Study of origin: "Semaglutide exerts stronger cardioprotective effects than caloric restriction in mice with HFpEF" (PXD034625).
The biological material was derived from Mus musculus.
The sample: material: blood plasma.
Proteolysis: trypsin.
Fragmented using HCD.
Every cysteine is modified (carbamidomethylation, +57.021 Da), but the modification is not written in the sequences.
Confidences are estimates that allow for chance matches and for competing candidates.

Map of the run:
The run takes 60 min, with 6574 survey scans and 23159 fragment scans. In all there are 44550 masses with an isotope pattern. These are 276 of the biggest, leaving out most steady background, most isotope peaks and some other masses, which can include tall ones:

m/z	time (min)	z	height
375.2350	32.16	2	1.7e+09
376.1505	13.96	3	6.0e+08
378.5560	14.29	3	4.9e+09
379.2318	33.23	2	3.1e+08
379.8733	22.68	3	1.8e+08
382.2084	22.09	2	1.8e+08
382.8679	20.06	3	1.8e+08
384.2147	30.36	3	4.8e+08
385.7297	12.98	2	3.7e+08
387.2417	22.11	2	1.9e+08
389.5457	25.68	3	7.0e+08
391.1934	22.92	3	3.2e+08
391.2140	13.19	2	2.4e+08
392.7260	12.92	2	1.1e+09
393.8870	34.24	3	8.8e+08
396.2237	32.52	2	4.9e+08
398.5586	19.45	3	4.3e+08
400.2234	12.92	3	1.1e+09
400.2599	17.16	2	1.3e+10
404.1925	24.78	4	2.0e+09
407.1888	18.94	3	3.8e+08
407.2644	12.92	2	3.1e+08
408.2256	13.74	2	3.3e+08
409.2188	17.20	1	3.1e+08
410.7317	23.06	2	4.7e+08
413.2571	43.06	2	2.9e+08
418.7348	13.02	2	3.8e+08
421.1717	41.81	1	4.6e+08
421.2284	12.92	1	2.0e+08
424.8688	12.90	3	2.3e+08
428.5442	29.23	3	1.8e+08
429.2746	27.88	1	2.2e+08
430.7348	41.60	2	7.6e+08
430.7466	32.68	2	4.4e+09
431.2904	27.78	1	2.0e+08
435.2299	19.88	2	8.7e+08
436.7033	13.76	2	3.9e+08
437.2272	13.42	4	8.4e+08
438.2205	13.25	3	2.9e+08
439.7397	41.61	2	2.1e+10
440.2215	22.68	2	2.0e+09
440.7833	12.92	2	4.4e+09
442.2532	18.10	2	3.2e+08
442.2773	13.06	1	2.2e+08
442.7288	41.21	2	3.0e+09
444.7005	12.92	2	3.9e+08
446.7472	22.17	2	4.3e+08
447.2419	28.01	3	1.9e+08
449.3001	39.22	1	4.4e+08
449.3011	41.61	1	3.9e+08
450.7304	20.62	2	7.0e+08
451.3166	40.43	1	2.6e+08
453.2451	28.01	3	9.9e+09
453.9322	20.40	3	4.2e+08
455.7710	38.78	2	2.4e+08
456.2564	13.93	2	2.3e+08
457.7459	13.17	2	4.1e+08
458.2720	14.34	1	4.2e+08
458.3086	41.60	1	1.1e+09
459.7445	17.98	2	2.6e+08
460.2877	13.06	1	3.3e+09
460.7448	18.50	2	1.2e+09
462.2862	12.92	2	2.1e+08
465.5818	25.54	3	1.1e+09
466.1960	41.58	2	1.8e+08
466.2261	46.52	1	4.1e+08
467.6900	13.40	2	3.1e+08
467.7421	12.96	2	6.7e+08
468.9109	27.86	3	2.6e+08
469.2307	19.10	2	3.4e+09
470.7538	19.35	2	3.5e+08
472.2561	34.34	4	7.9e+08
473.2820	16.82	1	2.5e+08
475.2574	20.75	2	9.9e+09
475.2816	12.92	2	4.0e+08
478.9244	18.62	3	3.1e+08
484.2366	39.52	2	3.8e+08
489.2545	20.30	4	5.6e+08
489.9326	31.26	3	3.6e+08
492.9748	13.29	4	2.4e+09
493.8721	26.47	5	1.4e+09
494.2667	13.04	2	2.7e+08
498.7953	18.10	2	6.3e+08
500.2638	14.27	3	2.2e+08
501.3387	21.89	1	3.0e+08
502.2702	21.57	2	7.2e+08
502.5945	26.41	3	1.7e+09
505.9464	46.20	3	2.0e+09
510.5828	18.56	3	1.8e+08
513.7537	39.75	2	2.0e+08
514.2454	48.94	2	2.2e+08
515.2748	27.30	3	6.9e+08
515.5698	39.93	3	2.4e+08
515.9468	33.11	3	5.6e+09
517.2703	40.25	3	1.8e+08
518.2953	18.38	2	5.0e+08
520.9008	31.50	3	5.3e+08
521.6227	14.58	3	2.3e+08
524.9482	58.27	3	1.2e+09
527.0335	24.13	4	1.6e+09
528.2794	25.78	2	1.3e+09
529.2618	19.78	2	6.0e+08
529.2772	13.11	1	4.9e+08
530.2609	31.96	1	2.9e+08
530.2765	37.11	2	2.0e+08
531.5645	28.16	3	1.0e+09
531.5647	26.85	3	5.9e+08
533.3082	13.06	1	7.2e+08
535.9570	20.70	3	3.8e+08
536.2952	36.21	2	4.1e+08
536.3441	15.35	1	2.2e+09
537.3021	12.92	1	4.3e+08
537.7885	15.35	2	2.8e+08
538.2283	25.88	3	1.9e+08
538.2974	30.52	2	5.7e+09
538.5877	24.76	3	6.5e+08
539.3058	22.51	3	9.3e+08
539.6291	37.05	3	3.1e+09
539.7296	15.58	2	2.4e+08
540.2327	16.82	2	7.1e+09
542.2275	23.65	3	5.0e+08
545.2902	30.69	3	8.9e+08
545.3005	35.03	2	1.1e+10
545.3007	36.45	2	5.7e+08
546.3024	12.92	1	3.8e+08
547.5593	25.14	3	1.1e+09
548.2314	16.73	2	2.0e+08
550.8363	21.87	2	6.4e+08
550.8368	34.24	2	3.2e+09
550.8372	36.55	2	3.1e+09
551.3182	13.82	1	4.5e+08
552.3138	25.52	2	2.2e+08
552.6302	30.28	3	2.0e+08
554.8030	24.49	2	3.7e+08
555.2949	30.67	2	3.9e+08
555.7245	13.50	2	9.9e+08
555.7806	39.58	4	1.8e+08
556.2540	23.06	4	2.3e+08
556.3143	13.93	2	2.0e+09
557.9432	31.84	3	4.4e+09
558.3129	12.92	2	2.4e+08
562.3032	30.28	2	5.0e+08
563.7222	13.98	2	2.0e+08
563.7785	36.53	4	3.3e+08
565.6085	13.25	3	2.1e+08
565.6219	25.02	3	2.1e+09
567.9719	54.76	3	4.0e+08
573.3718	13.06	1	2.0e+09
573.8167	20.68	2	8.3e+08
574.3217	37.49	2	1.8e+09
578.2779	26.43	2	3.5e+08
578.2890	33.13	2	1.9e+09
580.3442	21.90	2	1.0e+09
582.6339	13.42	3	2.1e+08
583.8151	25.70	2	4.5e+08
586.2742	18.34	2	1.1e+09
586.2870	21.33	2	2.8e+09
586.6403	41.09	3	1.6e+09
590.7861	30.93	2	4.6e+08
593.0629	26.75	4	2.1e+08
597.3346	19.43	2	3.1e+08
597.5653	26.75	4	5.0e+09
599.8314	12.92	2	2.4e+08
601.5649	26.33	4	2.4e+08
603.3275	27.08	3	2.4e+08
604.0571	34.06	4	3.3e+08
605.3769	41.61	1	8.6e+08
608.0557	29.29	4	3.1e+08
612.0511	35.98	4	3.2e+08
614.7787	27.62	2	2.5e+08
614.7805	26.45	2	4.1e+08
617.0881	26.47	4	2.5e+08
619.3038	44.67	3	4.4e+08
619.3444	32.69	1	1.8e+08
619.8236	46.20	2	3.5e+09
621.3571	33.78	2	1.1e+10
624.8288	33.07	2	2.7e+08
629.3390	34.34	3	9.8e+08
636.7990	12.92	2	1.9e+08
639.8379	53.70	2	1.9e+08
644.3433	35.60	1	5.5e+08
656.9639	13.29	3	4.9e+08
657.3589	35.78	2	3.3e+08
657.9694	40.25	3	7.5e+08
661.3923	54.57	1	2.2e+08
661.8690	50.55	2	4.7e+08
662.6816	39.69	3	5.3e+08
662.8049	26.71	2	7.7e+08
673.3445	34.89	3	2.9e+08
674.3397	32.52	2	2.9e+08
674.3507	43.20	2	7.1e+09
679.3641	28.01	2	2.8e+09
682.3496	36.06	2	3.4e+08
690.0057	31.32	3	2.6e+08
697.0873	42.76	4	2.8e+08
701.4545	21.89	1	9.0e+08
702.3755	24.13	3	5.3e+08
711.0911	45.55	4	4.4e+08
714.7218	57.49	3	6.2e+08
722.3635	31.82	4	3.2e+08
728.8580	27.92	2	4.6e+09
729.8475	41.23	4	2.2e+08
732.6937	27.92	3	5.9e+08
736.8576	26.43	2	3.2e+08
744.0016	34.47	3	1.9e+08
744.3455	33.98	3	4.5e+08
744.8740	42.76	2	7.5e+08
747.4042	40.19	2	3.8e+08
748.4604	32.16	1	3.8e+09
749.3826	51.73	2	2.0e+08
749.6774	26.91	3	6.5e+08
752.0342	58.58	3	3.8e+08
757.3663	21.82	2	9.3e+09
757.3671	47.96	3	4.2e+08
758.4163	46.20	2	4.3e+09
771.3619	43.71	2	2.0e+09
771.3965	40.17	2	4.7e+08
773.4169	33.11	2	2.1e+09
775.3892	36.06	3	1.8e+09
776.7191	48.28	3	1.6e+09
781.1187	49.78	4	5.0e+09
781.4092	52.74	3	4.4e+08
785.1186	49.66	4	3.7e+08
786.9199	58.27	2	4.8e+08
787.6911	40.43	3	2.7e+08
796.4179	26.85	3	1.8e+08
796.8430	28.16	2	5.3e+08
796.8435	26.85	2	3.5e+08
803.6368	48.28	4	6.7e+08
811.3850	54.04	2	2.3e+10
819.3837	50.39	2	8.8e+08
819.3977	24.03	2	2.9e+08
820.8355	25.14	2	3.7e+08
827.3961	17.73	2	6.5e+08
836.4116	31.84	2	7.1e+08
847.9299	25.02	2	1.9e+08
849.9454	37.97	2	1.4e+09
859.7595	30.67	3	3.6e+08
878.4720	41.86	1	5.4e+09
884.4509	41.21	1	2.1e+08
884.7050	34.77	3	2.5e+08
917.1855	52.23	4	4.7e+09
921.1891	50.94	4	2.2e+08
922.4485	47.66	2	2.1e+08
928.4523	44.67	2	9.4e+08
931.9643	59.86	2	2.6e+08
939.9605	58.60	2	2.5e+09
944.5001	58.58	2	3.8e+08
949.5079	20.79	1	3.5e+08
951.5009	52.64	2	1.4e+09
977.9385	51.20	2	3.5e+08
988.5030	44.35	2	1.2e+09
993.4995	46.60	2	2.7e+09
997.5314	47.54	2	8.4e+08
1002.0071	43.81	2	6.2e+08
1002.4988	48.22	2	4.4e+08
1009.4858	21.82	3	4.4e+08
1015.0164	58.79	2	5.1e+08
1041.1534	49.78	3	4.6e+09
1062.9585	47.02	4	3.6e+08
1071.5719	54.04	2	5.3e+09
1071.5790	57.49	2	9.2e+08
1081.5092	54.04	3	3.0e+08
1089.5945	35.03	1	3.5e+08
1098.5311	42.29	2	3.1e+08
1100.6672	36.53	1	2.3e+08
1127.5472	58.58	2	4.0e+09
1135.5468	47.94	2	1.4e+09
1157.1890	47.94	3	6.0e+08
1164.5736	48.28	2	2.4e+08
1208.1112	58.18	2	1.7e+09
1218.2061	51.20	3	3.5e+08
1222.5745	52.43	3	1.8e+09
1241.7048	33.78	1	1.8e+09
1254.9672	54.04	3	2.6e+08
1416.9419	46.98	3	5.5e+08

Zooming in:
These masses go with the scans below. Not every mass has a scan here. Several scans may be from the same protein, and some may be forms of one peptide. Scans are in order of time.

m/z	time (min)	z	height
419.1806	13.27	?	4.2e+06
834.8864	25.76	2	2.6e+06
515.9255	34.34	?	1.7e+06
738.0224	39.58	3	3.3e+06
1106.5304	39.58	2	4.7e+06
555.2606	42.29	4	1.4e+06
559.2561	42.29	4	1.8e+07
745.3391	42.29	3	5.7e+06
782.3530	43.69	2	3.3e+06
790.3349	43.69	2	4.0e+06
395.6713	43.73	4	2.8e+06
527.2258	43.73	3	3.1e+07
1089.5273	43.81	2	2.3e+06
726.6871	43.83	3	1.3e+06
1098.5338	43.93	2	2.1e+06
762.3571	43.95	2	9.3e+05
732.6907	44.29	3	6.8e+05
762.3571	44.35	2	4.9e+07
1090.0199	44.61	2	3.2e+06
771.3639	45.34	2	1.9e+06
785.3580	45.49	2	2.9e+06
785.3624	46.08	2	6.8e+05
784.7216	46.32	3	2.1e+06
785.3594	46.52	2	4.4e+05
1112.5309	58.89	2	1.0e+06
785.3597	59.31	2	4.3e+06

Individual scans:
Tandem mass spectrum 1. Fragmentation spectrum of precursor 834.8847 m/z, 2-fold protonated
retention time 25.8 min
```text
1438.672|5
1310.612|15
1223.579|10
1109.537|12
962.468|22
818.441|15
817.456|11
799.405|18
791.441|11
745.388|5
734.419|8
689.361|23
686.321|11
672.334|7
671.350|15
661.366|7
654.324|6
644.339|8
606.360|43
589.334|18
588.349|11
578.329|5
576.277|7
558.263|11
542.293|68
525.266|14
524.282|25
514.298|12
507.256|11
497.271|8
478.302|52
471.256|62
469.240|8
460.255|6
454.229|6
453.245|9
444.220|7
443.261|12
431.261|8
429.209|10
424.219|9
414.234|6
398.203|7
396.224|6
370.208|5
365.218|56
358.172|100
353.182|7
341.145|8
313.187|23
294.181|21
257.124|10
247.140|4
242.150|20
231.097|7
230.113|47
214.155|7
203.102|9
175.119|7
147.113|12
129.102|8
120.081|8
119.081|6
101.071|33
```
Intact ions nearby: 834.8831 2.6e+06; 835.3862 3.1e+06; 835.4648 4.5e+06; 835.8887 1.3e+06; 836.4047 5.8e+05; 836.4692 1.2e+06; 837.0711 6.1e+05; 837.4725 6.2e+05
Assignment: TEQSNFYLQNGPDR (very likely)
Protein: Ceruloplasmin (Cp, Q61147)
Interpreted peaks: imm. Q (101.071), y8 (962.468), y7 (799.405), y11 (1310.612), y9 (1109.537), y5 (558.263), y6 (686.321), y10 (1223.579), a2 (203.102), b3-H2O (341.145), imm. F (120.081), b2 (231.097), y4 (444.220), y1 (175.119), y12 (1438.672)

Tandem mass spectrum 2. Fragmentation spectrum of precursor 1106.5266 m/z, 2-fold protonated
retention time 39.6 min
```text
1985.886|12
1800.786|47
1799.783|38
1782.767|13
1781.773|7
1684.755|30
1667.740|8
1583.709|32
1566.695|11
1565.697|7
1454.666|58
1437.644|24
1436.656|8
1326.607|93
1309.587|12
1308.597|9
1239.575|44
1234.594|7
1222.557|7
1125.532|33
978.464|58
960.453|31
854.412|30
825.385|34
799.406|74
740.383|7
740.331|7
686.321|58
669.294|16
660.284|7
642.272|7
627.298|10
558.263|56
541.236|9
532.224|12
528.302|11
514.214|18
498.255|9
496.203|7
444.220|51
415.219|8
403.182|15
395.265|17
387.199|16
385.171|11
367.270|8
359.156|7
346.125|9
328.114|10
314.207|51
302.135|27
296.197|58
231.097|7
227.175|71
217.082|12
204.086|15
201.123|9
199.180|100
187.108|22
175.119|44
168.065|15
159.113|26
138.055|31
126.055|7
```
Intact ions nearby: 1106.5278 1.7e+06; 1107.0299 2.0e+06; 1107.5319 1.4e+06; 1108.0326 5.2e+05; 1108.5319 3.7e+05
Assignment: unassigned

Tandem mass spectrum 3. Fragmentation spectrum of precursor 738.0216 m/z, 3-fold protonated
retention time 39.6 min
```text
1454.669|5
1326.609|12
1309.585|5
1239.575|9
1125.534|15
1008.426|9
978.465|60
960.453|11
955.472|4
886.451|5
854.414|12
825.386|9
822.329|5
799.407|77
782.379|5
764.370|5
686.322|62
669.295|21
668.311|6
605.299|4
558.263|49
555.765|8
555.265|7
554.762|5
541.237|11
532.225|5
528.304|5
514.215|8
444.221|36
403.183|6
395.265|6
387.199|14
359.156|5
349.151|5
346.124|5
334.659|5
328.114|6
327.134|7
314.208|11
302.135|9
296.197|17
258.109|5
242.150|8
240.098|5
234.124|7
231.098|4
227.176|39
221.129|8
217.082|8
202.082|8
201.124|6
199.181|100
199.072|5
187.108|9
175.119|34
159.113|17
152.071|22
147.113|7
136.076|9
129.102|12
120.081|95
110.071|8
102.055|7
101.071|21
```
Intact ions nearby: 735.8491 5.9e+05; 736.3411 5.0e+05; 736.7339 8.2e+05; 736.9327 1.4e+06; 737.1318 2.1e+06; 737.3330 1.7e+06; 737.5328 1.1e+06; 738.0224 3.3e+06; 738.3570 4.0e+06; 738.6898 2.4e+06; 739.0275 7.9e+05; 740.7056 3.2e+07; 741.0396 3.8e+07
Assignment: unassigned

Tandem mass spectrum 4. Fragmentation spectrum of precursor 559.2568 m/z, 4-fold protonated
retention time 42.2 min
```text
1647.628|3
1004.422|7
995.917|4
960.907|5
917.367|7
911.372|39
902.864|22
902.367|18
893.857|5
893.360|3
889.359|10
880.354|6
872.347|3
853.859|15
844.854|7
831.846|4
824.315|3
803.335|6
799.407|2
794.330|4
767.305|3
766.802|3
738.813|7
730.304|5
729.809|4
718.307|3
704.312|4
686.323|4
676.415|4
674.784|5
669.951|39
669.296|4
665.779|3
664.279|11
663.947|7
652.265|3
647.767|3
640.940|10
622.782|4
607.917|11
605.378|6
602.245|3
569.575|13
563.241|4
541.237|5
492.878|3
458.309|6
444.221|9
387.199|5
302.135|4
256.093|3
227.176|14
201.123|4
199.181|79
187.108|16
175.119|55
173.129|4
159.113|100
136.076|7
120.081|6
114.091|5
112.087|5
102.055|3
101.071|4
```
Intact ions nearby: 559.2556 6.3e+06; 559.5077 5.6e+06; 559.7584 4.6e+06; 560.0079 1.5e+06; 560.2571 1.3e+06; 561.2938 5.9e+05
Assignment: no confident match

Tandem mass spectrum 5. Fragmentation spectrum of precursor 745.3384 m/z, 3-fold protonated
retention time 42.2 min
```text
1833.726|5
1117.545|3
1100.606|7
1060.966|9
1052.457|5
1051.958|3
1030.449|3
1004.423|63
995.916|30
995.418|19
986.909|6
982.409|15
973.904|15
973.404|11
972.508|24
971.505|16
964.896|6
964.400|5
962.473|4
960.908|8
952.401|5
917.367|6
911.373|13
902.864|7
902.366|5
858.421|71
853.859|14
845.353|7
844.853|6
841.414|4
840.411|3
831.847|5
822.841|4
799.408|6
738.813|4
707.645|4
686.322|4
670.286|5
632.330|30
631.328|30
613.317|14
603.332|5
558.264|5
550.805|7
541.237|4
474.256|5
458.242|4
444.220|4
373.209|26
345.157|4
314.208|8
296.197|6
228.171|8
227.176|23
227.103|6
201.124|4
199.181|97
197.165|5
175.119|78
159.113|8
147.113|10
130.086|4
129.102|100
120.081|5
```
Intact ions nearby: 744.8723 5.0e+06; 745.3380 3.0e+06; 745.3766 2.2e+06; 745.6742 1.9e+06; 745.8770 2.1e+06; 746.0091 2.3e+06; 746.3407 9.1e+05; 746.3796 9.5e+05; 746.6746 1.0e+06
Compared with scan 1, the neutral mass is about 565.24 Da heavier. Recurring here: scan 1's y1, y4, y5, y6, y7 and y8.
Assignment: LISVDTEQSNFYLQNGPDR + a calcium ion in place of two protons (+37.947 Da) (site open) (very likely)
Protein: Ceruloplasmin (Cp, Q61147)
Interpreted peaks: a2 (199.181), y1 (175.119), y17(2+) (1004.423), y17-NH3(2+) (995.916), b2 (227.176), y17-H2O(2+) (995.418), y14(2+) (853.859), y15(2+) (911.373), y18(2+) (1060.966), y16(2+) (960.908), b3 (314.208), y14-NH3(2+) (845.353), y15-NH3(2+) (902.864), b3-H2O (296.197), y14-H2O(2+) (844.853), y7 (799.408), y16-NH3(2+) (952.401), y15-H2O(2+) (902.366), y18-NH3(2+) (1052.457), y5 (558.264), imm. F (120.081), y4 (444.220), y6 (686.322), y5-NH3 (541.237), y8 (962.473), internal IS (201.124), y18(3+) (707.645), y18-H2O(2+) (1051.958)

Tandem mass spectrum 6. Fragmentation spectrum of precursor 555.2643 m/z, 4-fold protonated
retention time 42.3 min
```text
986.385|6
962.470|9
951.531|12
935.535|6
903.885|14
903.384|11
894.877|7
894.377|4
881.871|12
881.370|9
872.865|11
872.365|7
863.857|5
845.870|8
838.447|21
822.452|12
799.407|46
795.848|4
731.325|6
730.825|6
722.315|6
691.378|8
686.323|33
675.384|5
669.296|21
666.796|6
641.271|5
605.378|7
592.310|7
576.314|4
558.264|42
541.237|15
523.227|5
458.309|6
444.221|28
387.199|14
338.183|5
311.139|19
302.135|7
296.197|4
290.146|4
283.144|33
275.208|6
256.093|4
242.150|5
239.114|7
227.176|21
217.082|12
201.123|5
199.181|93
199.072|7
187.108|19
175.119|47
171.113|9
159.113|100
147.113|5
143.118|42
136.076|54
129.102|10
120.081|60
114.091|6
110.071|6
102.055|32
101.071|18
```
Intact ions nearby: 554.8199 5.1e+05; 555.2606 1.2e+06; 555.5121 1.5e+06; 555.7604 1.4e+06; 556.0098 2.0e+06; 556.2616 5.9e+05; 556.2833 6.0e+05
Assignment: no confident match

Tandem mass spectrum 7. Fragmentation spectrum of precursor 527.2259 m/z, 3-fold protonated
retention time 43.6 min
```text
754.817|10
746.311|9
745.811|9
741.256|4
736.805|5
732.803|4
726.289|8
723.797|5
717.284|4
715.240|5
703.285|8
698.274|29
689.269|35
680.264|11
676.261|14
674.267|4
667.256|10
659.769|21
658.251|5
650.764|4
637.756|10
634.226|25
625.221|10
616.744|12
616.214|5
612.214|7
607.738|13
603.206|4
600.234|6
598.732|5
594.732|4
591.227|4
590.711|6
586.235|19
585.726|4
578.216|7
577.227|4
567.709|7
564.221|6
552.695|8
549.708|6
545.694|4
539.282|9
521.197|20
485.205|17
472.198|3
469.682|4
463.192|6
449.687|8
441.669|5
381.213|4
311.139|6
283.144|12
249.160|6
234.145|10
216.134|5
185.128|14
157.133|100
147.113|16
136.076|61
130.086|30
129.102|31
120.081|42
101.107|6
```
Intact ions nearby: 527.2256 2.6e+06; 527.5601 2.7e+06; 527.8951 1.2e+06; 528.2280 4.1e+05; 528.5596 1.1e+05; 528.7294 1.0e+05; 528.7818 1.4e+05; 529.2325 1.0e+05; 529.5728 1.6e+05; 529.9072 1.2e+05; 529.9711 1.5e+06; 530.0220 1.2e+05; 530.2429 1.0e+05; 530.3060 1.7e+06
Assignment: ALYFEYTDGTFSK + a calcium ion in place of two protons (+37.947 Da) (site open) (very likely)
Protein: Ceruloplasmin (Cp, Q61147)
Interpreted peaks: a2 (157.133), imm. Y (136.076), imm. F (120.081), y11-H2O(2+) (689.269), y1-H2O (129.102), y1-NH3 (130.086), y11(2+) (698.274), y1 (147.113), b2 (185.128), y10-H2O(2+) (607.738), y10(2+) (616.744), internal YF-CO (283.144), y12(2+) (754.817), y2 (234.145), y12-H2O(2+)+i (746.311), y5 (539.282), y12-H2O(2+) (745.811), internal YF (311.139), imm. K (101.107), y2-H2O (216.134), y3 (381.213)

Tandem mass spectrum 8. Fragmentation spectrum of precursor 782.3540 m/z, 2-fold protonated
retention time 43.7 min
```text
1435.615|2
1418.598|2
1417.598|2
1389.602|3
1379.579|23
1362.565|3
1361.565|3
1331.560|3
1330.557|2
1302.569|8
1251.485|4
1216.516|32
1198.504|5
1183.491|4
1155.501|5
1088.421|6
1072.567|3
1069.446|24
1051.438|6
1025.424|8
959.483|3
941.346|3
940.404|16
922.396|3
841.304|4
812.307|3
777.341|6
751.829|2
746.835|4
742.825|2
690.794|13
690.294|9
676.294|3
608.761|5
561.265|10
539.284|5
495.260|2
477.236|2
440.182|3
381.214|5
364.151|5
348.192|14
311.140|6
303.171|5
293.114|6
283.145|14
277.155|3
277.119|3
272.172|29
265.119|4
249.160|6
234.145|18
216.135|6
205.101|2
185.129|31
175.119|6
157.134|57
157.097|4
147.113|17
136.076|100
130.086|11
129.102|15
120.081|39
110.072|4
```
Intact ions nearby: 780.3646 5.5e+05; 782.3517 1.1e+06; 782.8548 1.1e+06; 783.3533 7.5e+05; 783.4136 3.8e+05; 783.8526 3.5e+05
Against scan 7, this peptide measures about 15.96 Da lighter. Recurring here: scan 7's b2, y1, y2, y3 and y5. Shifted by that mass, divided by the ion's charge: scan 7's y10(2+) to 608.761, y11(2+) to 690.294, y12(2+) to 746.835.
Assignment: ALYFEYTDGTFSK + a sodium ion in place of a proton (+21.982 Da) (site open) (very likely)
Protein: Ceruloplasmin (Cp, Q61147)
Interpreted peaks: imm. Y (136.076), a2 (157.134), imm. F (120.081), y10 (1216.516), b2 (185.129), y9 (1069.446), y11 (1379.579), y2 (234.145), y1 (147.113), y8 (940.404), y1-H2O (129.102), internal YF-CO (283.145), b3 (348.192), y11(2+)+i (690.794), y1-NH3 (130.086), y11(2+) (690.294), b8 (1025.424), a11 (1302.569), internal YF (311.140), y9-H2O (1051.438), internal EY (293.114), y7 (777.341), y2-H2O (216.135), internal LY-CO (249.160), y10-H2O (1198.504), a10 (1155.501), y3 (381.214), y10(2+) (608.761), y5 (539.284), b10 (1183.491), internal YT (265.119), y12(2+) (746.835), a12 (1389.602), y11-H2O+i (1362.565), b11+i (1331.560), internal LY (277.155), internal FE (277.119), internal YFE (440.182), y6 (676.294), y8-H2O (922.396), y11-H2O (1361.565), b12+i (1418.598), b4 (495.260), b12 (1417.598), b11 (1330.557)

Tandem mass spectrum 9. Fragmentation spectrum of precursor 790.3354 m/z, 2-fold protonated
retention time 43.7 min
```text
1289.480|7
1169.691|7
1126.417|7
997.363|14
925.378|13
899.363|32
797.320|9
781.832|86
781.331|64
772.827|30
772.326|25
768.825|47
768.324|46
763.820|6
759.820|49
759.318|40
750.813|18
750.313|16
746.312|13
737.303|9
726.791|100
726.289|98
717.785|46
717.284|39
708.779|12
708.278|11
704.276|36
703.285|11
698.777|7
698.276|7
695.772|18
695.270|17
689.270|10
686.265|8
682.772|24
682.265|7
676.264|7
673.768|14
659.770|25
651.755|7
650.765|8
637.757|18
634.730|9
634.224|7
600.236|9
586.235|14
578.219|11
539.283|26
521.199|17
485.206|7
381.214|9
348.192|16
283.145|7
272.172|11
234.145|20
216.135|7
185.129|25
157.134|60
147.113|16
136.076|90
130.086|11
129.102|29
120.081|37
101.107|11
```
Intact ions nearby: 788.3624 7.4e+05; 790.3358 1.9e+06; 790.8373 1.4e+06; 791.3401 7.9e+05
Same neutral mass as scan 7, at another charge and at about the same time. Shared peaks include scan 7's b2, y1, y2, y3, y5 and y11(2+).
Assignment: ALYFEYTDGTFSK with a calcium ion in place of two protons (+37.947 Da); the site is not settled (likely)
Protein: Ceruloplasmin (Cp, Q61147), if the peptide is right
Interpreted peaks: imm. Y (136.076), prec-H2O(2+)+i (781.832), prec-H2O(2+) (781.331), a2 (157.134), imm. F (120.081), y1-H2O (129.102), y5 (539.283), b2 (185.129), y2 (234.145), y1 (147.113), b3 (348.192), y12-NH3(2+) (746.312), y1-NH3 (130.086), imm. K (101.107), y11-H2O(2+) (689.270), y3 (381.214), y11(2+)+i (698.777), y2-H2O (216.135), y11(2+) (698.276)

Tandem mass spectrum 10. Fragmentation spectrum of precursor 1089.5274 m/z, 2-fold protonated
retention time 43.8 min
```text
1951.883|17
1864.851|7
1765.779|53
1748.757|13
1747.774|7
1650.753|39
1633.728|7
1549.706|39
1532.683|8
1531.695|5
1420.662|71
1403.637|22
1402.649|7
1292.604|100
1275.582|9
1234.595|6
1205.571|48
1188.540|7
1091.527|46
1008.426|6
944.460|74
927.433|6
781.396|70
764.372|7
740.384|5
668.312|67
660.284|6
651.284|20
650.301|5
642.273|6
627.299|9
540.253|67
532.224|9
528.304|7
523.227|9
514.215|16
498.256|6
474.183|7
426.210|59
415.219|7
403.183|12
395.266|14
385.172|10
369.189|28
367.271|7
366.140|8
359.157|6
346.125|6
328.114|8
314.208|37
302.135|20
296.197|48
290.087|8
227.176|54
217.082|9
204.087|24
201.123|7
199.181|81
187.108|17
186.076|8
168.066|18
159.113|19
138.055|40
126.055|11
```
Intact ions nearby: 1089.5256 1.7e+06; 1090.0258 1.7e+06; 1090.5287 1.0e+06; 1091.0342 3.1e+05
Assignment: LISVDTEQSNFYLQNGPD[Dehydrated]R (very likely)
Protein: Ceruloplasmin (Cp, Q61147)
Interpreted peaks: y11 (1292.604), a2 (199.181), y8 (944.460), y12 (1420.662), y7 (781.396), y5 (540.253), y6 (668.312), y4 (426.210), b2 (227.176), y15 (1765.779), y10 (1205.571), b3-H2O (296.197), y9 (1091.527), y13 (1549.706), y14 (1650.753), b3 (314.208), y3 (369.189), y12-NH3 (1403.637), y6-NH3 (651.284), internal SVD (302.135), internal SV-CO (159.113), y17 (1951.883), internal SV (187.108), b4-H2O (395.266), y15-NH3 (1748.757), internal SVDT (403.183), y11-NH3 (1275.582), internal DT (217.082), y5-NH3 (523.227), y13-NH3 (1532.683), internal NGPD[Dehydrated] (366.140), internal DTE-H2O (328.114), internal DTEQ (474.183), b5 (528.304), y14-NH3 (1633.728), y15-H2O (1747.774), y12-H2O (1402.649), y10-NH3 (1188.540), internal IS (201.123), internal ISVD (415.219), y16 (1864.851), y7-NH3 (764.372), internal TEQ (359.157), internal DTE (346.125), y8-NH3 (927.433), b11 (1234.595), y13-H2O (1531.695), b7-H2O (740.384), y6-H2O (650.301)

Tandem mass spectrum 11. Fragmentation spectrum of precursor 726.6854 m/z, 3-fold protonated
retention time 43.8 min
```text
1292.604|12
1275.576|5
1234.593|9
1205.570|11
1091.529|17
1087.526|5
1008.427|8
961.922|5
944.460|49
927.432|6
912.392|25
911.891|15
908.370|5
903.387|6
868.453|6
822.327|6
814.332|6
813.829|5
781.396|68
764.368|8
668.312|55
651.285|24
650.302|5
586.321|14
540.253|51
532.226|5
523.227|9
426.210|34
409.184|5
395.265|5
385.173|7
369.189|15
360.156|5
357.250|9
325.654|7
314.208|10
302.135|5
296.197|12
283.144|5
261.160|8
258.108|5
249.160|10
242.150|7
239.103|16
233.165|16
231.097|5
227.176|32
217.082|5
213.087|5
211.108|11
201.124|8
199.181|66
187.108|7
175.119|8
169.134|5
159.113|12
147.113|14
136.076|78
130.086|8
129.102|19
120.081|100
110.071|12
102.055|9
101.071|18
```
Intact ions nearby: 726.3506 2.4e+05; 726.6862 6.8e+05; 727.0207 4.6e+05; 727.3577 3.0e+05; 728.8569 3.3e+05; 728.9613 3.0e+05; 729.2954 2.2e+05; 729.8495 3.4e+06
The same neutral mass as scan 10, at another charge and at about the same time. The peaks in common include that scan's y4, y5, y6, y7, y8, y9, y10 and y11.
Assignment: LISVDTEQSNFYLQNGPD[Dehydrated]R (very likely)
Protein: Ceruloplasmin (Cp, Q61147)
Interpreted peaks: imm. F (120.081), imm. Y (136.076), y7 (781.396), a2 (199.181), y6 (668.312), y5 (540.253), y8 (944.460), y4 (426.210), b2 (227.176), y6-NH3 (651.285), imm. Q (101.071), y9 (1091.529), y3 (369.189), internal SV-CO (159.113), y11 (1292.604), b3-H2O (296.197), y10 (1205.570), b3 (314.208), y5-NH3 (523.227), imm. E (102.055), b11 (1234.593), y1 (175.119), y7-NH3 (764.368), internal IS (201.124), internal SV (187.108), internal LQ (242.150), y6-H2O(2+) (325.654), y8-NH3 (927.432), y4-NH3 (409.184), b10 (1087.526), internal EQ (258.108), y6-H2O (650.302), internal TE-H2O (213.087), internal DT (217.082), internal SVD (302.135), y11-NH3 (1275.576), b4-H2O (395.265), internal TE (231.097)

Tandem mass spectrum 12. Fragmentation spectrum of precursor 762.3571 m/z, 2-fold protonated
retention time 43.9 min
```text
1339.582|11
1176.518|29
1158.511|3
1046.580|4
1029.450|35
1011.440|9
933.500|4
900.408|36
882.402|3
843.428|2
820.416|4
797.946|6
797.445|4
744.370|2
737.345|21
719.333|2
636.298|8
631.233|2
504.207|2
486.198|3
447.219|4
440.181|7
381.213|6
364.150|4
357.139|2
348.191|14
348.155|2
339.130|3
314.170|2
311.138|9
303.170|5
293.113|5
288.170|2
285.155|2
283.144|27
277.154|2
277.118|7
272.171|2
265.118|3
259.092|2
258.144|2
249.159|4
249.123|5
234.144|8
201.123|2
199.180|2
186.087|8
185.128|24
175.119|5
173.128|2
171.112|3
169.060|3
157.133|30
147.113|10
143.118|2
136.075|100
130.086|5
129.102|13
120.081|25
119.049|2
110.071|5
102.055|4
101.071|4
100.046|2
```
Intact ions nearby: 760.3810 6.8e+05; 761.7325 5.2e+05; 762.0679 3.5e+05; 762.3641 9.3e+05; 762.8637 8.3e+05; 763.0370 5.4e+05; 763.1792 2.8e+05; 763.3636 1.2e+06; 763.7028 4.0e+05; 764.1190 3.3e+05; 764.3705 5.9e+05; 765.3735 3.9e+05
Assignment: ALYFEYTD[Dehydrated]GTFSK (toss-up) or ALYFEYTDGT[Dehydrated]FSK (toss-up)
Localization is not certain.
Protein: Ceruloplasmin (Cp, Q61147)
Interpreted peaks for the leading candidate: imm. Y (136.075), y8 (900.408), y9 (1029.450), a2 (157.133), y10 (1176.518), internal YF-CO (283.144), imm. F (120.081), b2 (185.128), y7 (737.345), b3 (348.191), y1-H2O (129.102), y11 (1339.582), y1 (147.113), internal YF (311.138), y9-H2O (1011.440), y6 (636.298), y2 (234.144), internal FE (277.118), internal YFE (440.181), y3 (381.213), internal TF (249.123), y1-NH3 (130.086), internal EY (293.113), imm. E (102.055), internal LY-CO (249.159), internal YT (265.118), y10-H2O (1158.511), y8-H2O (882.402), internal LY (277.154), y7-H2O (719.333), internal TD[Dehydrated]GT (357.139)

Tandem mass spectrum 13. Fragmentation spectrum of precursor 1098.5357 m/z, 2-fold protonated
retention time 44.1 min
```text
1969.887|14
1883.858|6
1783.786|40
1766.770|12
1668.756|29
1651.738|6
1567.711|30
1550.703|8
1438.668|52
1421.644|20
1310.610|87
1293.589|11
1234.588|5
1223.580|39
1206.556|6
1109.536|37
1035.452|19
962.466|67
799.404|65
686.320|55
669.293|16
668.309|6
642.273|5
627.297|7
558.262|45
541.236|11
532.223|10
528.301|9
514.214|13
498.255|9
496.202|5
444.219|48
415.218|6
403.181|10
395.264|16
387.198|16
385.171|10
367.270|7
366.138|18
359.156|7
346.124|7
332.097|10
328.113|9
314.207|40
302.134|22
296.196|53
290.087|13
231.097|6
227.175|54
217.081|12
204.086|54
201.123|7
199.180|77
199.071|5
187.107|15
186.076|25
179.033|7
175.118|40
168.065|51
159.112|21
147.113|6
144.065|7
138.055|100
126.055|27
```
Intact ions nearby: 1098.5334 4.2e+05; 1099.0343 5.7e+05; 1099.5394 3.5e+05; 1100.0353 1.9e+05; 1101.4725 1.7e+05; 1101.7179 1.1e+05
Relative to scan 10, the neutral mass is about 18.02 Da heavier. The peaks in common include scan 10's b2, b3, b5 and b11. Shifted by that mass: that scan's y3 to 387.198, y4 to 444.219, y5 to 558.262, y6 to 686.320, y7 to 799.404.
Assignment: LISVDTEQSNFYLQNGPDR (near certain)
Protein: Ceruloplasmin (Cp, Q61147)
Interpreted peaks: y11 (1310.610), a2 (199.180), y8 (962.466), y7 (799.404), y6 (686.320), b2 (227.175), b3-H2O (296.196), y12 (1438.668), y4 (444.219), y5 (558.262), b3 (314.207), y15 (1783.786), y1 (175.118), y10 (1223.580), y9 (1109.536), y13 (1567.711), y14 (1668.756), internal SVD (302.134), internal SV-CO (159.112), y12-NH3 (1421.644), y3 (387.198), b4-H2O (395.264), y6-NH3 (669.293), internal SV (187.107), y17 (1969.887), y15-NH3 (1766.770), internal DT (217.081), y5-NH3 (541.236), y11-NH3 (1293.589), internal SVDT (403.181), b5 (528.301), internal DTE-H2O (328.113), internal IS (201.123), internal DTE (346.124), internal TEQ (359.156), y14-NH3 (1651.738), y10-NH3 (1206.556), internal ISVD (415.218), y6-H2O (668.309), internal TE (231.097), internal DT-H2O (199.071), b11 (1234.588)

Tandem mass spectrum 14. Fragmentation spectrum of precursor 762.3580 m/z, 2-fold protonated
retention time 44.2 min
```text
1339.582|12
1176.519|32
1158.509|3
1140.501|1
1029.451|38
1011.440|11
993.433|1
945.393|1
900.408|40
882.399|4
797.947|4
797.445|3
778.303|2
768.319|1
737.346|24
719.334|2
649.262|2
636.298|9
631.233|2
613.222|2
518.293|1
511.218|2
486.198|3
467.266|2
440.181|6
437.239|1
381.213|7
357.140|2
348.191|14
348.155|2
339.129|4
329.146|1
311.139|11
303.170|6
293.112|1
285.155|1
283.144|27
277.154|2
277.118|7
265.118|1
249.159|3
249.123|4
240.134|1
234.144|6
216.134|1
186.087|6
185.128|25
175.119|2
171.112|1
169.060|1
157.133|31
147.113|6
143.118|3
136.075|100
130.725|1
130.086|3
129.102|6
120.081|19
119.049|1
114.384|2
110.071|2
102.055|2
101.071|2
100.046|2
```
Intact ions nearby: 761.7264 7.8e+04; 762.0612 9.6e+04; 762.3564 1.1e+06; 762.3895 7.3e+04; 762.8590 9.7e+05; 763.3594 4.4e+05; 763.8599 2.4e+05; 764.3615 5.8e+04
Compared with scan 8, the neutral mass is about 39.99 Da lighter. Shared peaks include that scan's b2, b3, y1, y2 and y3. Moved by the same mass: that scan's y6 to 636.298, y7 to 737.346, y8 to 900.408, y9 to 1029.451, y10 to 1176.519.
Assignment: ALYFEYTD[Dehydrated]GTFSK (toss-up) or ALYFEYTDGT[Dehydrated]FSK (long shot)
Localization is not certain.
Protein: Ceruloplasmin (Cp, Q61147)
Interpreted peaks for the leading candidate: imm. Y (136.075), y8 (900.408), y9 (1029.451), y10 (1176.519), a2 (157.133), internal YF-CO (283.144), b2 (185.128), y7 (737.346), imm. F (120.081), b3 (348.191), y11 (1339.582), internal YF (311.139), y9-H2O (1011.440), y6 (636.298), y3 (381.213), internal FE (277.118), y2 (234.144), internal YFE (440.181), y1-H2O (129.102), y1 (147.113), internal TF (249.123), y8-H2O (882.399), y10-H2O (1158.509), internal LY-CO (249.159), y1-NH3 (130.086), internal LY (277.154), y7-H2O (719.334), imm. E (102.055), internal TD[Dehydrated]GT (357.140), internal YT (265.118), internal EY (293.112), y2-H2O (216.134)

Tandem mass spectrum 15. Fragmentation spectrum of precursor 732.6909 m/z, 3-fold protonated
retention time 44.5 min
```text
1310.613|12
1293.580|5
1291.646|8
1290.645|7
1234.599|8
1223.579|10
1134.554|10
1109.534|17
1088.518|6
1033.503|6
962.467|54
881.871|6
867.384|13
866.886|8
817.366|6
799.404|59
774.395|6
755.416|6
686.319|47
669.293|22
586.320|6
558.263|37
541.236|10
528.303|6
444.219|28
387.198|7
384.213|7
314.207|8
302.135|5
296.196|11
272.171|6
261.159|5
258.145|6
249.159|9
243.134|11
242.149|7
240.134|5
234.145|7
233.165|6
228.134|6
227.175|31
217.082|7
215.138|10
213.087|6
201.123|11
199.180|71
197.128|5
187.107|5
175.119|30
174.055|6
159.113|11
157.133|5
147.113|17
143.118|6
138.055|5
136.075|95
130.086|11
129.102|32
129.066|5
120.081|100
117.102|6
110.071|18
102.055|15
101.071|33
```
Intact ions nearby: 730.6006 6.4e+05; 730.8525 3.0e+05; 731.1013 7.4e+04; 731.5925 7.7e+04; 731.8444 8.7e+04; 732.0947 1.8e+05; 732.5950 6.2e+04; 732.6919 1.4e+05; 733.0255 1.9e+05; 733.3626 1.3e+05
The same neutral mass as scan 13, in a different charge state and at about the same time. Shared peaks include scan 13's y4, y5, y6, y7, y8, y9, y10 and y11.
Assignment: LISVDTEQSNFYLQNGPDR (near certain)
Protein: Ceruloplasmin (Cp, Q61147)
Interpreted peaks: imm. F (120.081), imm. Y (136.075), a2 (199.180), y7 (799.404), y8 (962.467), y6 (686.319), y5 (558.263), imm. Q (101.071), b2 (227.175), y1 (175.119), y4 (444.219), y6-NH3 (669.293), y9 (1109.534), imm. E (102.055), y11 (1310.613), internal IS (201.123), internal SV-CO (159.113), b3-H2O (296.196), y10 (1223.579), y5-NH3 (541.236), b11 (1234.599), b3 (314.207), y3 (387.198), internal DT (217.082), internal LQ (242.149), internal PD (213.087), b5 (528.303), internal SVD (302.135), internal SV (187.107), y11-NH3 (1293.580)

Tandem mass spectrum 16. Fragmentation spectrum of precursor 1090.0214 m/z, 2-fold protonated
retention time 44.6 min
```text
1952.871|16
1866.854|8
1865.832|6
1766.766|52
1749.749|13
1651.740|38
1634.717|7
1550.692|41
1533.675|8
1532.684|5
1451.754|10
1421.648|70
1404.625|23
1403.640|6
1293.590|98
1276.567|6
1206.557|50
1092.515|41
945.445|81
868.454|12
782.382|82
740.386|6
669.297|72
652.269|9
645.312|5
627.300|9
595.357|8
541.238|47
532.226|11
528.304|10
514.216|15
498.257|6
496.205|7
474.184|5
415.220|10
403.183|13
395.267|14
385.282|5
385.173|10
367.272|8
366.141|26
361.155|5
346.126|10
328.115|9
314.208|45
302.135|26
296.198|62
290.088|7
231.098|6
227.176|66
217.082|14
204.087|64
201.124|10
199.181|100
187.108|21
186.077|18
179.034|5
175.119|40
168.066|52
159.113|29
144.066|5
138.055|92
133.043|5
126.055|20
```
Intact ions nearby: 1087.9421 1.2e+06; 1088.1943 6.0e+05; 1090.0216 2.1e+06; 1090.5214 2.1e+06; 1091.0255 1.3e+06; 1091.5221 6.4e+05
Compared with scan 15, this peptide measures about 17.02 Da lighter. Recurring here: that scan's b2, b3, b5 and y1. Moved by the same mass: that scan's y5 to 541.238, y6 to 669.297, y7 to 782.382, y8 to 945.445, y9 to 1092.515.
Assignment: LISVDTEQSNFYLQN[Ammonia-loss]GPDR (likely)
Protein: Ceruloplasmin (Cp, Q61147), if the peptide is right
Interpreted peaks: a2 (199.181), y11 (1293.590), y7 (782.382), y8 (945.445), y6 (669.297), y12 (1421.648), b2 (227.176), b3-H2O (296.198), y15 (1766.766), y10 (1206.557), y5 (541.238), b3 (314.208), y9 (1092.515), y13 (1550.692), y1 (175.119), y14 (1651.740), internal SV-CO (159.113), internal SVD (302.135), y12-NH3 (1404.625), internal SV (187.108), y17 (1952.871), b4-H2O (395.267), internal DT (217.082), internal SVDT (403.183), y15-NH3 (1749.749), internal DTE (346.126), b5 (528.304), internal IS (201.124), internal ISVD (415.220), internal DTE-H2O (328.115), y6-NH3 (652.269), y13-NH3 (1533.675), y14-NH3 (1634.717), b7-H2O (740.386), internal TE (231.098), y16 (1865.832), y11-NH3 (1276.567), y12-H2O (1403.640), y13-H2O (1532.684), internal DTEQ (474.184)

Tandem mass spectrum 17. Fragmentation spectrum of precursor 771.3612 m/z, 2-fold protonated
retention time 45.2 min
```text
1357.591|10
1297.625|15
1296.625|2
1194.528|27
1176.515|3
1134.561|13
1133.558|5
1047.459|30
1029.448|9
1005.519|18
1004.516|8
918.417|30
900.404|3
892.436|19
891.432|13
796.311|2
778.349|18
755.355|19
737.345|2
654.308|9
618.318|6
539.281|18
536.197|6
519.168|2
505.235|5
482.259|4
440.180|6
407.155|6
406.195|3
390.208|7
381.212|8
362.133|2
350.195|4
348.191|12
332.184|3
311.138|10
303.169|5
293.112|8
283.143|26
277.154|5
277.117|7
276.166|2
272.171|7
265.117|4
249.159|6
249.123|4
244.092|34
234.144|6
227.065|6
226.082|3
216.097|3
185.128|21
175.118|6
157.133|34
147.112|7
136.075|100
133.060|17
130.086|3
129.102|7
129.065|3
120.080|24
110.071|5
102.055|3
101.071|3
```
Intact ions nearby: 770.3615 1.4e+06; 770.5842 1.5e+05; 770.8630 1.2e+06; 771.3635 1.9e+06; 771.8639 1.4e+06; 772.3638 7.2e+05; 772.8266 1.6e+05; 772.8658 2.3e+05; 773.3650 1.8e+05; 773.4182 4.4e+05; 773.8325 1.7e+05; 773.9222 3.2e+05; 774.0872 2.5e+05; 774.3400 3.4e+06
Compared with scan 8, the neutral mass is about 21.99 Da lighter. Shared peaks include scan 8's b2, b3, y1, y2, y3 and y5. Shifted by that mass: that scan's y6 to 654.308, y7 to 755.355, y8 to 918.417, y9 to 1047.459, y10 to 1194.528.
Assignment: ALYFEYTDGTFSK (near certain)
Protein: Ceruloplasmin (Cp, Q61147)
Interpreted peaks: imm. Y (136.075), a2 (157.133), y9 (1047.459), y8 (918.417), y10 (1194.528), internal YF-CO (283.143), imm. F (120.080), b2 (185.128), y7 (755.355), y5 (539.281), b3 (348.191), y11 (1357.591), internal YF (311.138), y6 (654.308), y9-H2O (1029.448), y3 (381.212), internal EY (293.112), y1-H2O (129.102), internal FE (277.117), y1 (147.112), internal YFE (440.180), y2 (234.144), internal LY-CO (249.159), internal LY (277.154), y4 (482.259), internal YT (265.117), internal TF (249.123), y1-NH3 (130.086), y8-H2O (900.404), imm. E (102.055), y10-H2O (1176.515), y7-H2O (737.345)

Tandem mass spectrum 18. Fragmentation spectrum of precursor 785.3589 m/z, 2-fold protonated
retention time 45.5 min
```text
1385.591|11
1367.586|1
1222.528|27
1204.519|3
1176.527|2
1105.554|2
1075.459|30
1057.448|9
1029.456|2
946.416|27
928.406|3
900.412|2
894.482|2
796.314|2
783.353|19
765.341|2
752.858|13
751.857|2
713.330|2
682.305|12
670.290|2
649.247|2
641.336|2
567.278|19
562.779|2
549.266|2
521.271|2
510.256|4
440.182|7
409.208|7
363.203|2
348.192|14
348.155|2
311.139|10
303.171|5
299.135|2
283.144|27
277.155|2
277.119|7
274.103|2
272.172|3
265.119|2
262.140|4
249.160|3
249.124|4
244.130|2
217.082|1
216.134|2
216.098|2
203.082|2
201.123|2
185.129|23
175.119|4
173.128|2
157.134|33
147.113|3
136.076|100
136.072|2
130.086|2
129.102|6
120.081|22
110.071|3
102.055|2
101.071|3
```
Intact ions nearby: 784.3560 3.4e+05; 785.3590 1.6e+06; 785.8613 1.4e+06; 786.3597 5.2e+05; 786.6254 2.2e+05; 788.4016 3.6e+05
Compared with scan 17, this peptide measures about 28.00 Da heavier. The peaks in common include scan 17's b2, b3 and y1. Moved by the same mass: that scan's y2 to 262.140, y3 to 409.208, y4 to 510.256, y5 to 567.278, y6 to 682.305.
Assignment: ALYFEYTDGTFS[Formyl]K (very likely)
Protein: Ceruloplasmin (Cp, Q61147)
Interpreted peaks: imm. Y (136.076), a2 (157.134), y9 (1075.459), y8 (946.416), y10 (1222.528), internal YF-CO (283.144), b2 (185.129), imm. F (120.081), y5 (567.278), y7 (783.353), b3 (348.192), y6 (682.305), y11 (1385.591), internal YF (311.139), y9-H2O (1057.448), y3 (409.208), internal YFE (440.182), internal FE (277.119), y1-H2O (129.102), y2 (262.140), internal TF (249.124), y4 (510.256), y1 (147.113), y8-H2O (928.406), internal LY-CO (249.160), y10-H2O (1204.519), y7-H2O (765.341), internal LY (277.155), y1-NH3 (130.086), imm. E (102.055), internal TDG (274.103), internal YT (265.119), y5-H2O (549.266), y2-H2O (244.130), y11-H2O (1367.586), internal TD (217.082)

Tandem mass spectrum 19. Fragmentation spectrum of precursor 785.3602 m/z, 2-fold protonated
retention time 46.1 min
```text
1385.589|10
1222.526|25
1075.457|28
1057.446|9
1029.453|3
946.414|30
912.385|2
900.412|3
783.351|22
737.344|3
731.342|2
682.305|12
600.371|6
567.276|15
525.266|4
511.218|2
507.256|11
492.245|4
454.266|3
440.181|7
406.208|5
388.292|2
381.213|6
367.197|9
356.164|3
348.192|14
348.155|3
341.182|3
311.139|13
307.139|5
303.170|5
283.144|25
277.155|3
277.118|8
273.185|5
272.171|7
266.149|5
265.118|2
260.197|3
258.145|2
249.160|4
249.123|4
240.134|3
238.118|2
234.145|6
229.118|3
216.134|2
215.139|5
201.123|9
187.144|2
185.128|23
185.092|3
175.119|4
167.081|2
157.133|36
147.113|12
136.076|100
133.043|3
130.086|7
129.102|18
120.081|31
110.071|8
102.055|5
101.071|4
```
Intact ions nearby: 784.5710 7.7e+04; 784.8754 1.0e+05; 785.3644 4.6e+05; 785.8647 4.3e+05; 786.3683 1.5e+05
Same precursor as scan 18. A modification may sit on another residue here, which would move the fragments between the two sites. Shared peaks include that scan's y1, y5, y6, y7, y8, y9, y10 and y11.
Assignment: ALYFEYTDGT[Formyl]FSK (very likely)
Protein: Ceruloplasmin (Cp, Q61147)
Interpreted peaks: imm. Y (136.076), a2 (157.133), imm. F (120.081), y8 (946.414), y9 (1075.457), y10 (1222.526), internal YF-CO (283.144), b2 (185.128), y7 (783.351), y1-H2O (129.102), y5 (567.276), b3 (348.192), internal YF (311.139), y6 (682.305), y1 (147.113), y11 (1385.589), y9-H2O (1057.446), internal FE (277.118), internal YFE (440.181), y1-NH3 (130.086), y2 (234.145), y3 (381.213), imm. E (102.055), y4-H2O (492.245), internal FE-CO (249.123), internal LY-CO (249.160), internal LY (277.155), internal YT (265.118), y2-H2O (216.134)

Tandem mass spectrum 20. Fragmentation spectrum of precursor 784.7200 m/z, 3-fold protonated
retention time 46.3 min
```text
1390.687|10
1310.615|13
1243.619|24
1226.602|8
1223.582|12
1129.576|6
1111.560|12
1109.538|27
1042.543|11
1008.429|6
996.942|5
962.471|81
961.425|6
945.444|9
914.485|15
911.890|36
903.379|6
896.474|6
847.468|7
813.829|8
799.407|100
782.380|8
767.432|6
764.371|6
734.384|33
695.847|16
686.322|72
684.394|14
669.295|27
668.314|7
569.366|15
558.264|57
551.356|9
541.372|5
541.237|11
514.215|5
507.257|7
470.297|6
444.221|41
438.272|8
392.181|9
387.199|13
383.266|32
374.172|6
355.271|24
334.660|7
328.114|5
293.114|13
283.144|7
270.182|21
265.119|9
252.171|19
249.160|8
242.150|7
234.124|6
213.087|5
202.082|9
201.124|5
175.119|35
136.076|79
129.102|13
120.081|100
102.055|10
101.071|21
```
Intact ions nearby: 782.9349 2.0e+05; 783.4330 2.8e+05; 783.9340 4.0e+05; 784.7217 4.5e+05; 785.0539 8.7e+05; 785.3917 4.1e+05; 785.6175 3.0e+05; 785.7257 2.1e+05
Against scan 13, this peptide measures about 156.08 Da heavier. The peaks in common include that scan's y4, y5, y6, y7, y8, y9, y10 and y11. Shifted by that mass: that scan's b2 to 383.266 (b3 here), b3 to 470.297 (b4 here), b5 to 684.394 (b6 here), b11 to 1390.687 (b12 here).
Assignment: [Formyl]-KLISVDTEQSNFYLQNGPDR (toss-up) or KLIS[Formyl]VDTEQSNFYLQNGPDR (long shot)
Localization is not certain.
Protein: Ceruloplasmin (Cp, Q61147), if the peptide is right
Interpreted peaks for the leading candidate: imm. F (120.081), y7 (799.407), y8 (962.471), imm. Y (136.076), y6 (686.322), y5 (558.264), y4 (444.221), y1 (175.119), b3 (383.266), y9 (1109.538), y6-NH3 (669.295), b11 (1243.619), a3 (355.271), b2 (270.182), imm. Q (101.071), b2-H2O (252.171), b12(2+) (695.847), b8 (914.485), b5 (569.366), b6 (684.394), y3 (387.199), y11 (1310.615), a1 (129.102), y10 (1223.582), b10-H2O (1111.560), b9 (1042.543), y5-NH3 (541.237), b12 (1390.687), imm. E (102.055), b5-H2O (551.356), y8-NH3 (945.444), internal SN (202.082), y7-NH3 (782.380), b11-NH3 (1226.602), y6-H2O (668.314), internal LQ (242.150), y6-H2O(2+) (334.660), b8-H2O (896.474), b10 (1129.576), b7-H2O (767.432), b4 (470.297), internal PD (213.087), internal IS (201.124), a5 (541.372)

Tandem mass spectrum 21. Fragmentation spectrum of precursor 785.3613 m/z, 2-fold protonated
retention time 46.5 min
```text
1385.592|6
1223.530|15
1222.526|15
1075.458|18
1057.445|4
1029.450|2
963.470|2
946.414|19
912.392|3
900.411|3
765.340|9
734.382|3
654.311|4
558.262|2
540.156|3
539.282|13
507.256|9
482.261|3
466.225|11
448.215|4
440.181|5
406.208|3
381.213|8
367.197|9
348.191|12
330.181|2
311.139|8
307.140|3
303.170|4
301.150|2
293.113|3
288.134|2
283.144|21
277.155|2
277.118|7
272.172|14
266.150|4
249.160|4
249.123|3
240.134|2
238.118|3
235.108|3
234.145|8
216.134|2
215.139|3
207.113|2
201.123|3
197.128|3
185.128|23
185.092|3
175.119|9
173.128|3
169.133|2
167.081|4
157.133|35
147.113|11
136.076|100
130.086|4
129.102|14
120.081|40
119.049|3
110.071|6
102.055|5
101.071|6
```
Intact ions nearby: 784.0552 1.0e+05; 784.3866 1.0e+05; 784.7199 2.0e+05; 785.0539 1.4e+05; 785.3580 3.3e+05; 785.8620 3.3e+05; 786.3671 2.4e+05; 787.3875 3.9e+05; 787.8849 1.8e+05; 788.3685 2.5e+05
Same precursor as scan 19 and at about the same time. A modification may sit on another residue here, which would move the fragments between the two sites. Recurring here: that scan's b3, y1, y2, y3, y8, y9, y10 and y11.
Assignment: ALYFEYT[Formyl]DGTFSK (very likely)
Protein: Ceruloplasmin (Cp, Q61147)
Interpreted peaks: imm. Y (136.076), imm. F (120.081), a2 (157.133), b2 (185.128), internal YF-CO (283.144), y8 (946.414), y9 (1075.458), y10+i (1223.530), y10 (1222.526), y1-H2O (129.102), y5 (539.282), b3 (348.191), y1 (147.113), y7-H2O (765.340), y3 (381.213), internal YF (311.139), y2 (234.145), internal FE (277.118), y11 (1385.592), imm. E (102.055), internal YFE (440.181), y6 (654.311), internal LY-CO (249.160), y9-H2O (1057.445), y1-NH3 (130.086), internal TF (249.123), y4 (482.261), internal FS (235.108), internal EY (293.113), internal LY (277.155), b3-H2O (330.181), y2-H2O (216.134), internal FS-CO (207.113)

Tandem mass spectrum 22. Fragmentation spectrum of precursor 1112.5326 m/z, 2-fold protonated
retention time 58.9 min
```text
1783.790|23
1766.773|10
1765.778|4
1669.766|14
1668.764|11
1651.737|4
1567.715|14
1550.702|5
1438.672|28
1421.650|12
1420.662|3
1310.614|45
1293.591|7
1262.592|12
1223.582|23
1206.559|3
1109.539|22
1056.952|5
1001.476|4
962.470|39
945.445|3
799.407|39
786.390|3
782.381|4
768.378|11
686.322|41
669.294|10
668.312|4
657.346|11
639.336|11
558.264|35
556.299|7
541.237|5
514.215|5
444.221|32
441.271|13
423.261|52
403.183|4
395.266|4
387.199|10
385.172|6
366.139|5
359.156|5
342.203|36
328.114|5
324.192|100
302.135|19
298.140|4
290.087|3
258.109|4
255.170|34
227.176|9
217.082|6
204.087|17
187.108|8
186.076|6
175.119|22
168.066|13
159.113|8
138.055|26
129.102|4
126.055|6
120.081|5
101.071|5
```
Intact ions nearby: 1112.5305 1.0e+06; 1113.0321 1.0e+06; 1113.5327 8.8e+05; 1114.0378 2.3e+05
Relative to scan 13, this peptide measures about 27.99 Da heavier. Shared peaks include that scan's y8, y9, y10, y11, y12, y13, y14 and y15. Moved by the same mass: that scan's b2 to 255.170, b3 to 342.203, b5 to 556.299, b11 to 1262.592.
Assignment: [Formyl]-LISVDTEQSNFYLQNGPDR (very likely)
Protein: Ceruloplasmin (Cp, Q61147)
Interpreted peaks: b3-H2O (324.192), b4-H2O (423.261), y11 (1310.614), y6 (686.322), y8 (962.470), y7 (799.407), b3 (342.203), y5 (558.264), b2 (255.170), y4 (444.221), y12 (1438.672), y15 (1783.790), y10 (1223.582), y1 (175.119), y9 (1109.539), internal SVD (302.135), y14+i (1669.766), y13 (1567.715), b4 (441.271), b11 (1262.592), y12-NH3 (1421.650), b7-H2O (768.378), y14 (1668.764), b6-H2O (639.336), b6 (657.346), y6-NH3 (669.294), y3 (387.199), y15-NH3 (1766.773), a2 (227.176), internal SV (187.108), internal SV-CO (159.113), y11-NH3 (1293.591), b5 (556.299), internal DT (217.082), imm. F (120.081), y5-NH3 (541.237), y13-NH3 (1550.702), internal TEQ (359.156), imm. Q (101.071), y15-H2O (1765.778), internal EQ (258.109), b9 (1001.476), internal SVDT (403.183), y6-H2O (668.312), y14-NH3 (1651.737), y7-NH3 (782.381), b7 (786.390), y10-NH3 (1206.559), y12-H2O (1420.662), y8-NH3 (945.445)

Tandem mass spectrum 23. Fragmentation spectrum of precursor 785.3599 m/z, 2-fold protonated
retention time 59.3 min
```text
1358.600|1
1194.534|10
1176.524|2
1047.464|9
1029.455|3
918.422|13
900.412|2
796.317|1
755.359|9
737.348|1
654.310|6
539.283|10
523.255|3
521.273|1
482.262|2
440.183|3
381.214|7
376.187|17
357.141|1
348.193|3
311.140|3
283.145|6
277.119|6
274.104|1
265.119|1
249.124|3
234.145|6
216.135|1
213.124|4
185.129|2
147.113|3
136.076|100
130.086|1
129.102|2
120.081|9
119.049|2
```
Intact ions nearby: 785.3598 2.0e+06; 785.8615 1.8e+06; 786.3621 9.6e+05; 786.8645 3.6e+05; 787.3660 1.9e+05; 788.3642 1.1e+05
The same precursor as scan 19, but 13 min later. A modification may sit on another residue here, which would move the fragments between the two sites. The peaks in common include that scan's y1, y2 and y3.
Assignment: [Formyl]-ALYFEYTDGTFSK (very likely)
Protein: Ceruloplasmin (Cp, Q61147)
Interpreted peaks: imm. Y (136.076), b3 (376.187), y8 (918.422), y5 (539.283), y10 (1194.534), imm. F (120.081), y9 (1047.464), y7 (755.359), y3 (381.214), internal YF-CO (283.145), y2 (234.145), y6 (654.310), internal FE (277.119), b2 (213.124), y9-H2O (1029.455), a3 (348.193), b4 (523.255), internal TF (249.124), internal YF (311.140), internal YFE (440.183), y1 (147.113), y4 (482.262), y1-H2O (129.102), y8-H2O (900.412), a2 (185.129), y10-H2O (1176.524), y5-H2O (521.273), y2-H2O (216.135), y1-NH3 (130.086), y7-H2O (737.348), internal TDG (274.104), internal YT (265.119)

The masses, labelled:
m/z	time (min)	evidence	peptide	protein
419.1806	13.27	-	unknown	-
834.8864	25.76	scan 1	TEQSNFYLQNGPDR	Cp
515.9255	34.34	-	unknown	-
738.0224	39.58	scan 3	unknown	-
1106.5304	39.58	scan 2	unknown	-
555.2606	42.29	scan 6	unknown	-
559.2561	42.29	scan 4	unknown	-
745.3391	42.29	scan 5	LISVDTEQSNFYLQNGPDR, carrying a calcium ion in place of two protons (+37.947 Da) at an undetermined site	Cp
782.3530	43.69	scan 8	ALYFEYTDGTFSK with a sodium ion in place of a proton (+21.982 Da) (unlocalised)	Cp
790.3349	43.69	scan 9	ALYFEYTDGTFSK with a calcium ion in place of two protons (+37.947 Da); the site is not settled (uncertain)	Cp, if the peptide is right
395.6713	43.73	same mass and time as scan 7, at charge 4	ALYFEYTDGTFSK with a calcium ion in place of two protons (+37.947 Da); the site is not settled	Cp
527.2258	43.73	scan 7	ALYFEYTDGTFSK with a calcium ion in place of two protons (+37.947 Da) (unlocalised)	Cp
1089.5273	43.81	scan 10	LISVDTEQSNFYLQNGPD[Dehydrated]R	Cp
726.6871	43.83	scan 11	LISVDTEQSNFYLQNGPD[Dehydrated]R	Cp
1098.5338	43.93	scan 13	LISVDTEQSNFYLQNGPDR	Cp
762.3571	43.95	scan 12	ALYFEYTD[Dehydrated]GTFSK (site uncertain)	Cp
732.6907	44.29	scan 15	LISVDTEQSNFYLQNGPDR	Cp
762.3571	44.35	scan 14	ALYFEYTD[Dehydrated]GTFSK (site uncertain)	Cp
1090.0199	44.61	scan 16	LISVDTEQSNFYLQN[Ammonia-loss]GPDR (uncertain)	Cp, if the peptide is right
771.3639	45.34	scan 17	ALYFEYTDGTFSK	Cp
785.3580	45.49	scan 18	ALYFEYTDGTFS[Formyl]K	Cp
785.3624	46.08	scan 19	ALYFEYTDGT[Formyl]FSK	Cp
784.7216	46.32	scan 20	[Formyl]-KLISVDTEQSNFYLQNGPDR (uncertain)	Cp, if the peptide is right
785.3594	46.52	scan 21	ALYFEYT[Formyl]DGTFSK	Cp
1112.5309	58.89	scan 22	[Formyl]-LISVDTEQSNFYLQNGPDR	Cp
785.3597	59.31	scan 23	[Formyl]-ALYFEYTDGTFSK	Cp

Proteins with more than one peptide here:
- Scans 1, 5, 7, 8, 10, 11, 12, 13, 14, 15, 17, 18, 19, 21, 22 and 23: 3 peptides of Ceruloplasmin (Cp, Q61147). These scans cover residues 44-62 and 70-82 of its 1061 residues. Scans 9, 16 and 20 may belong here too.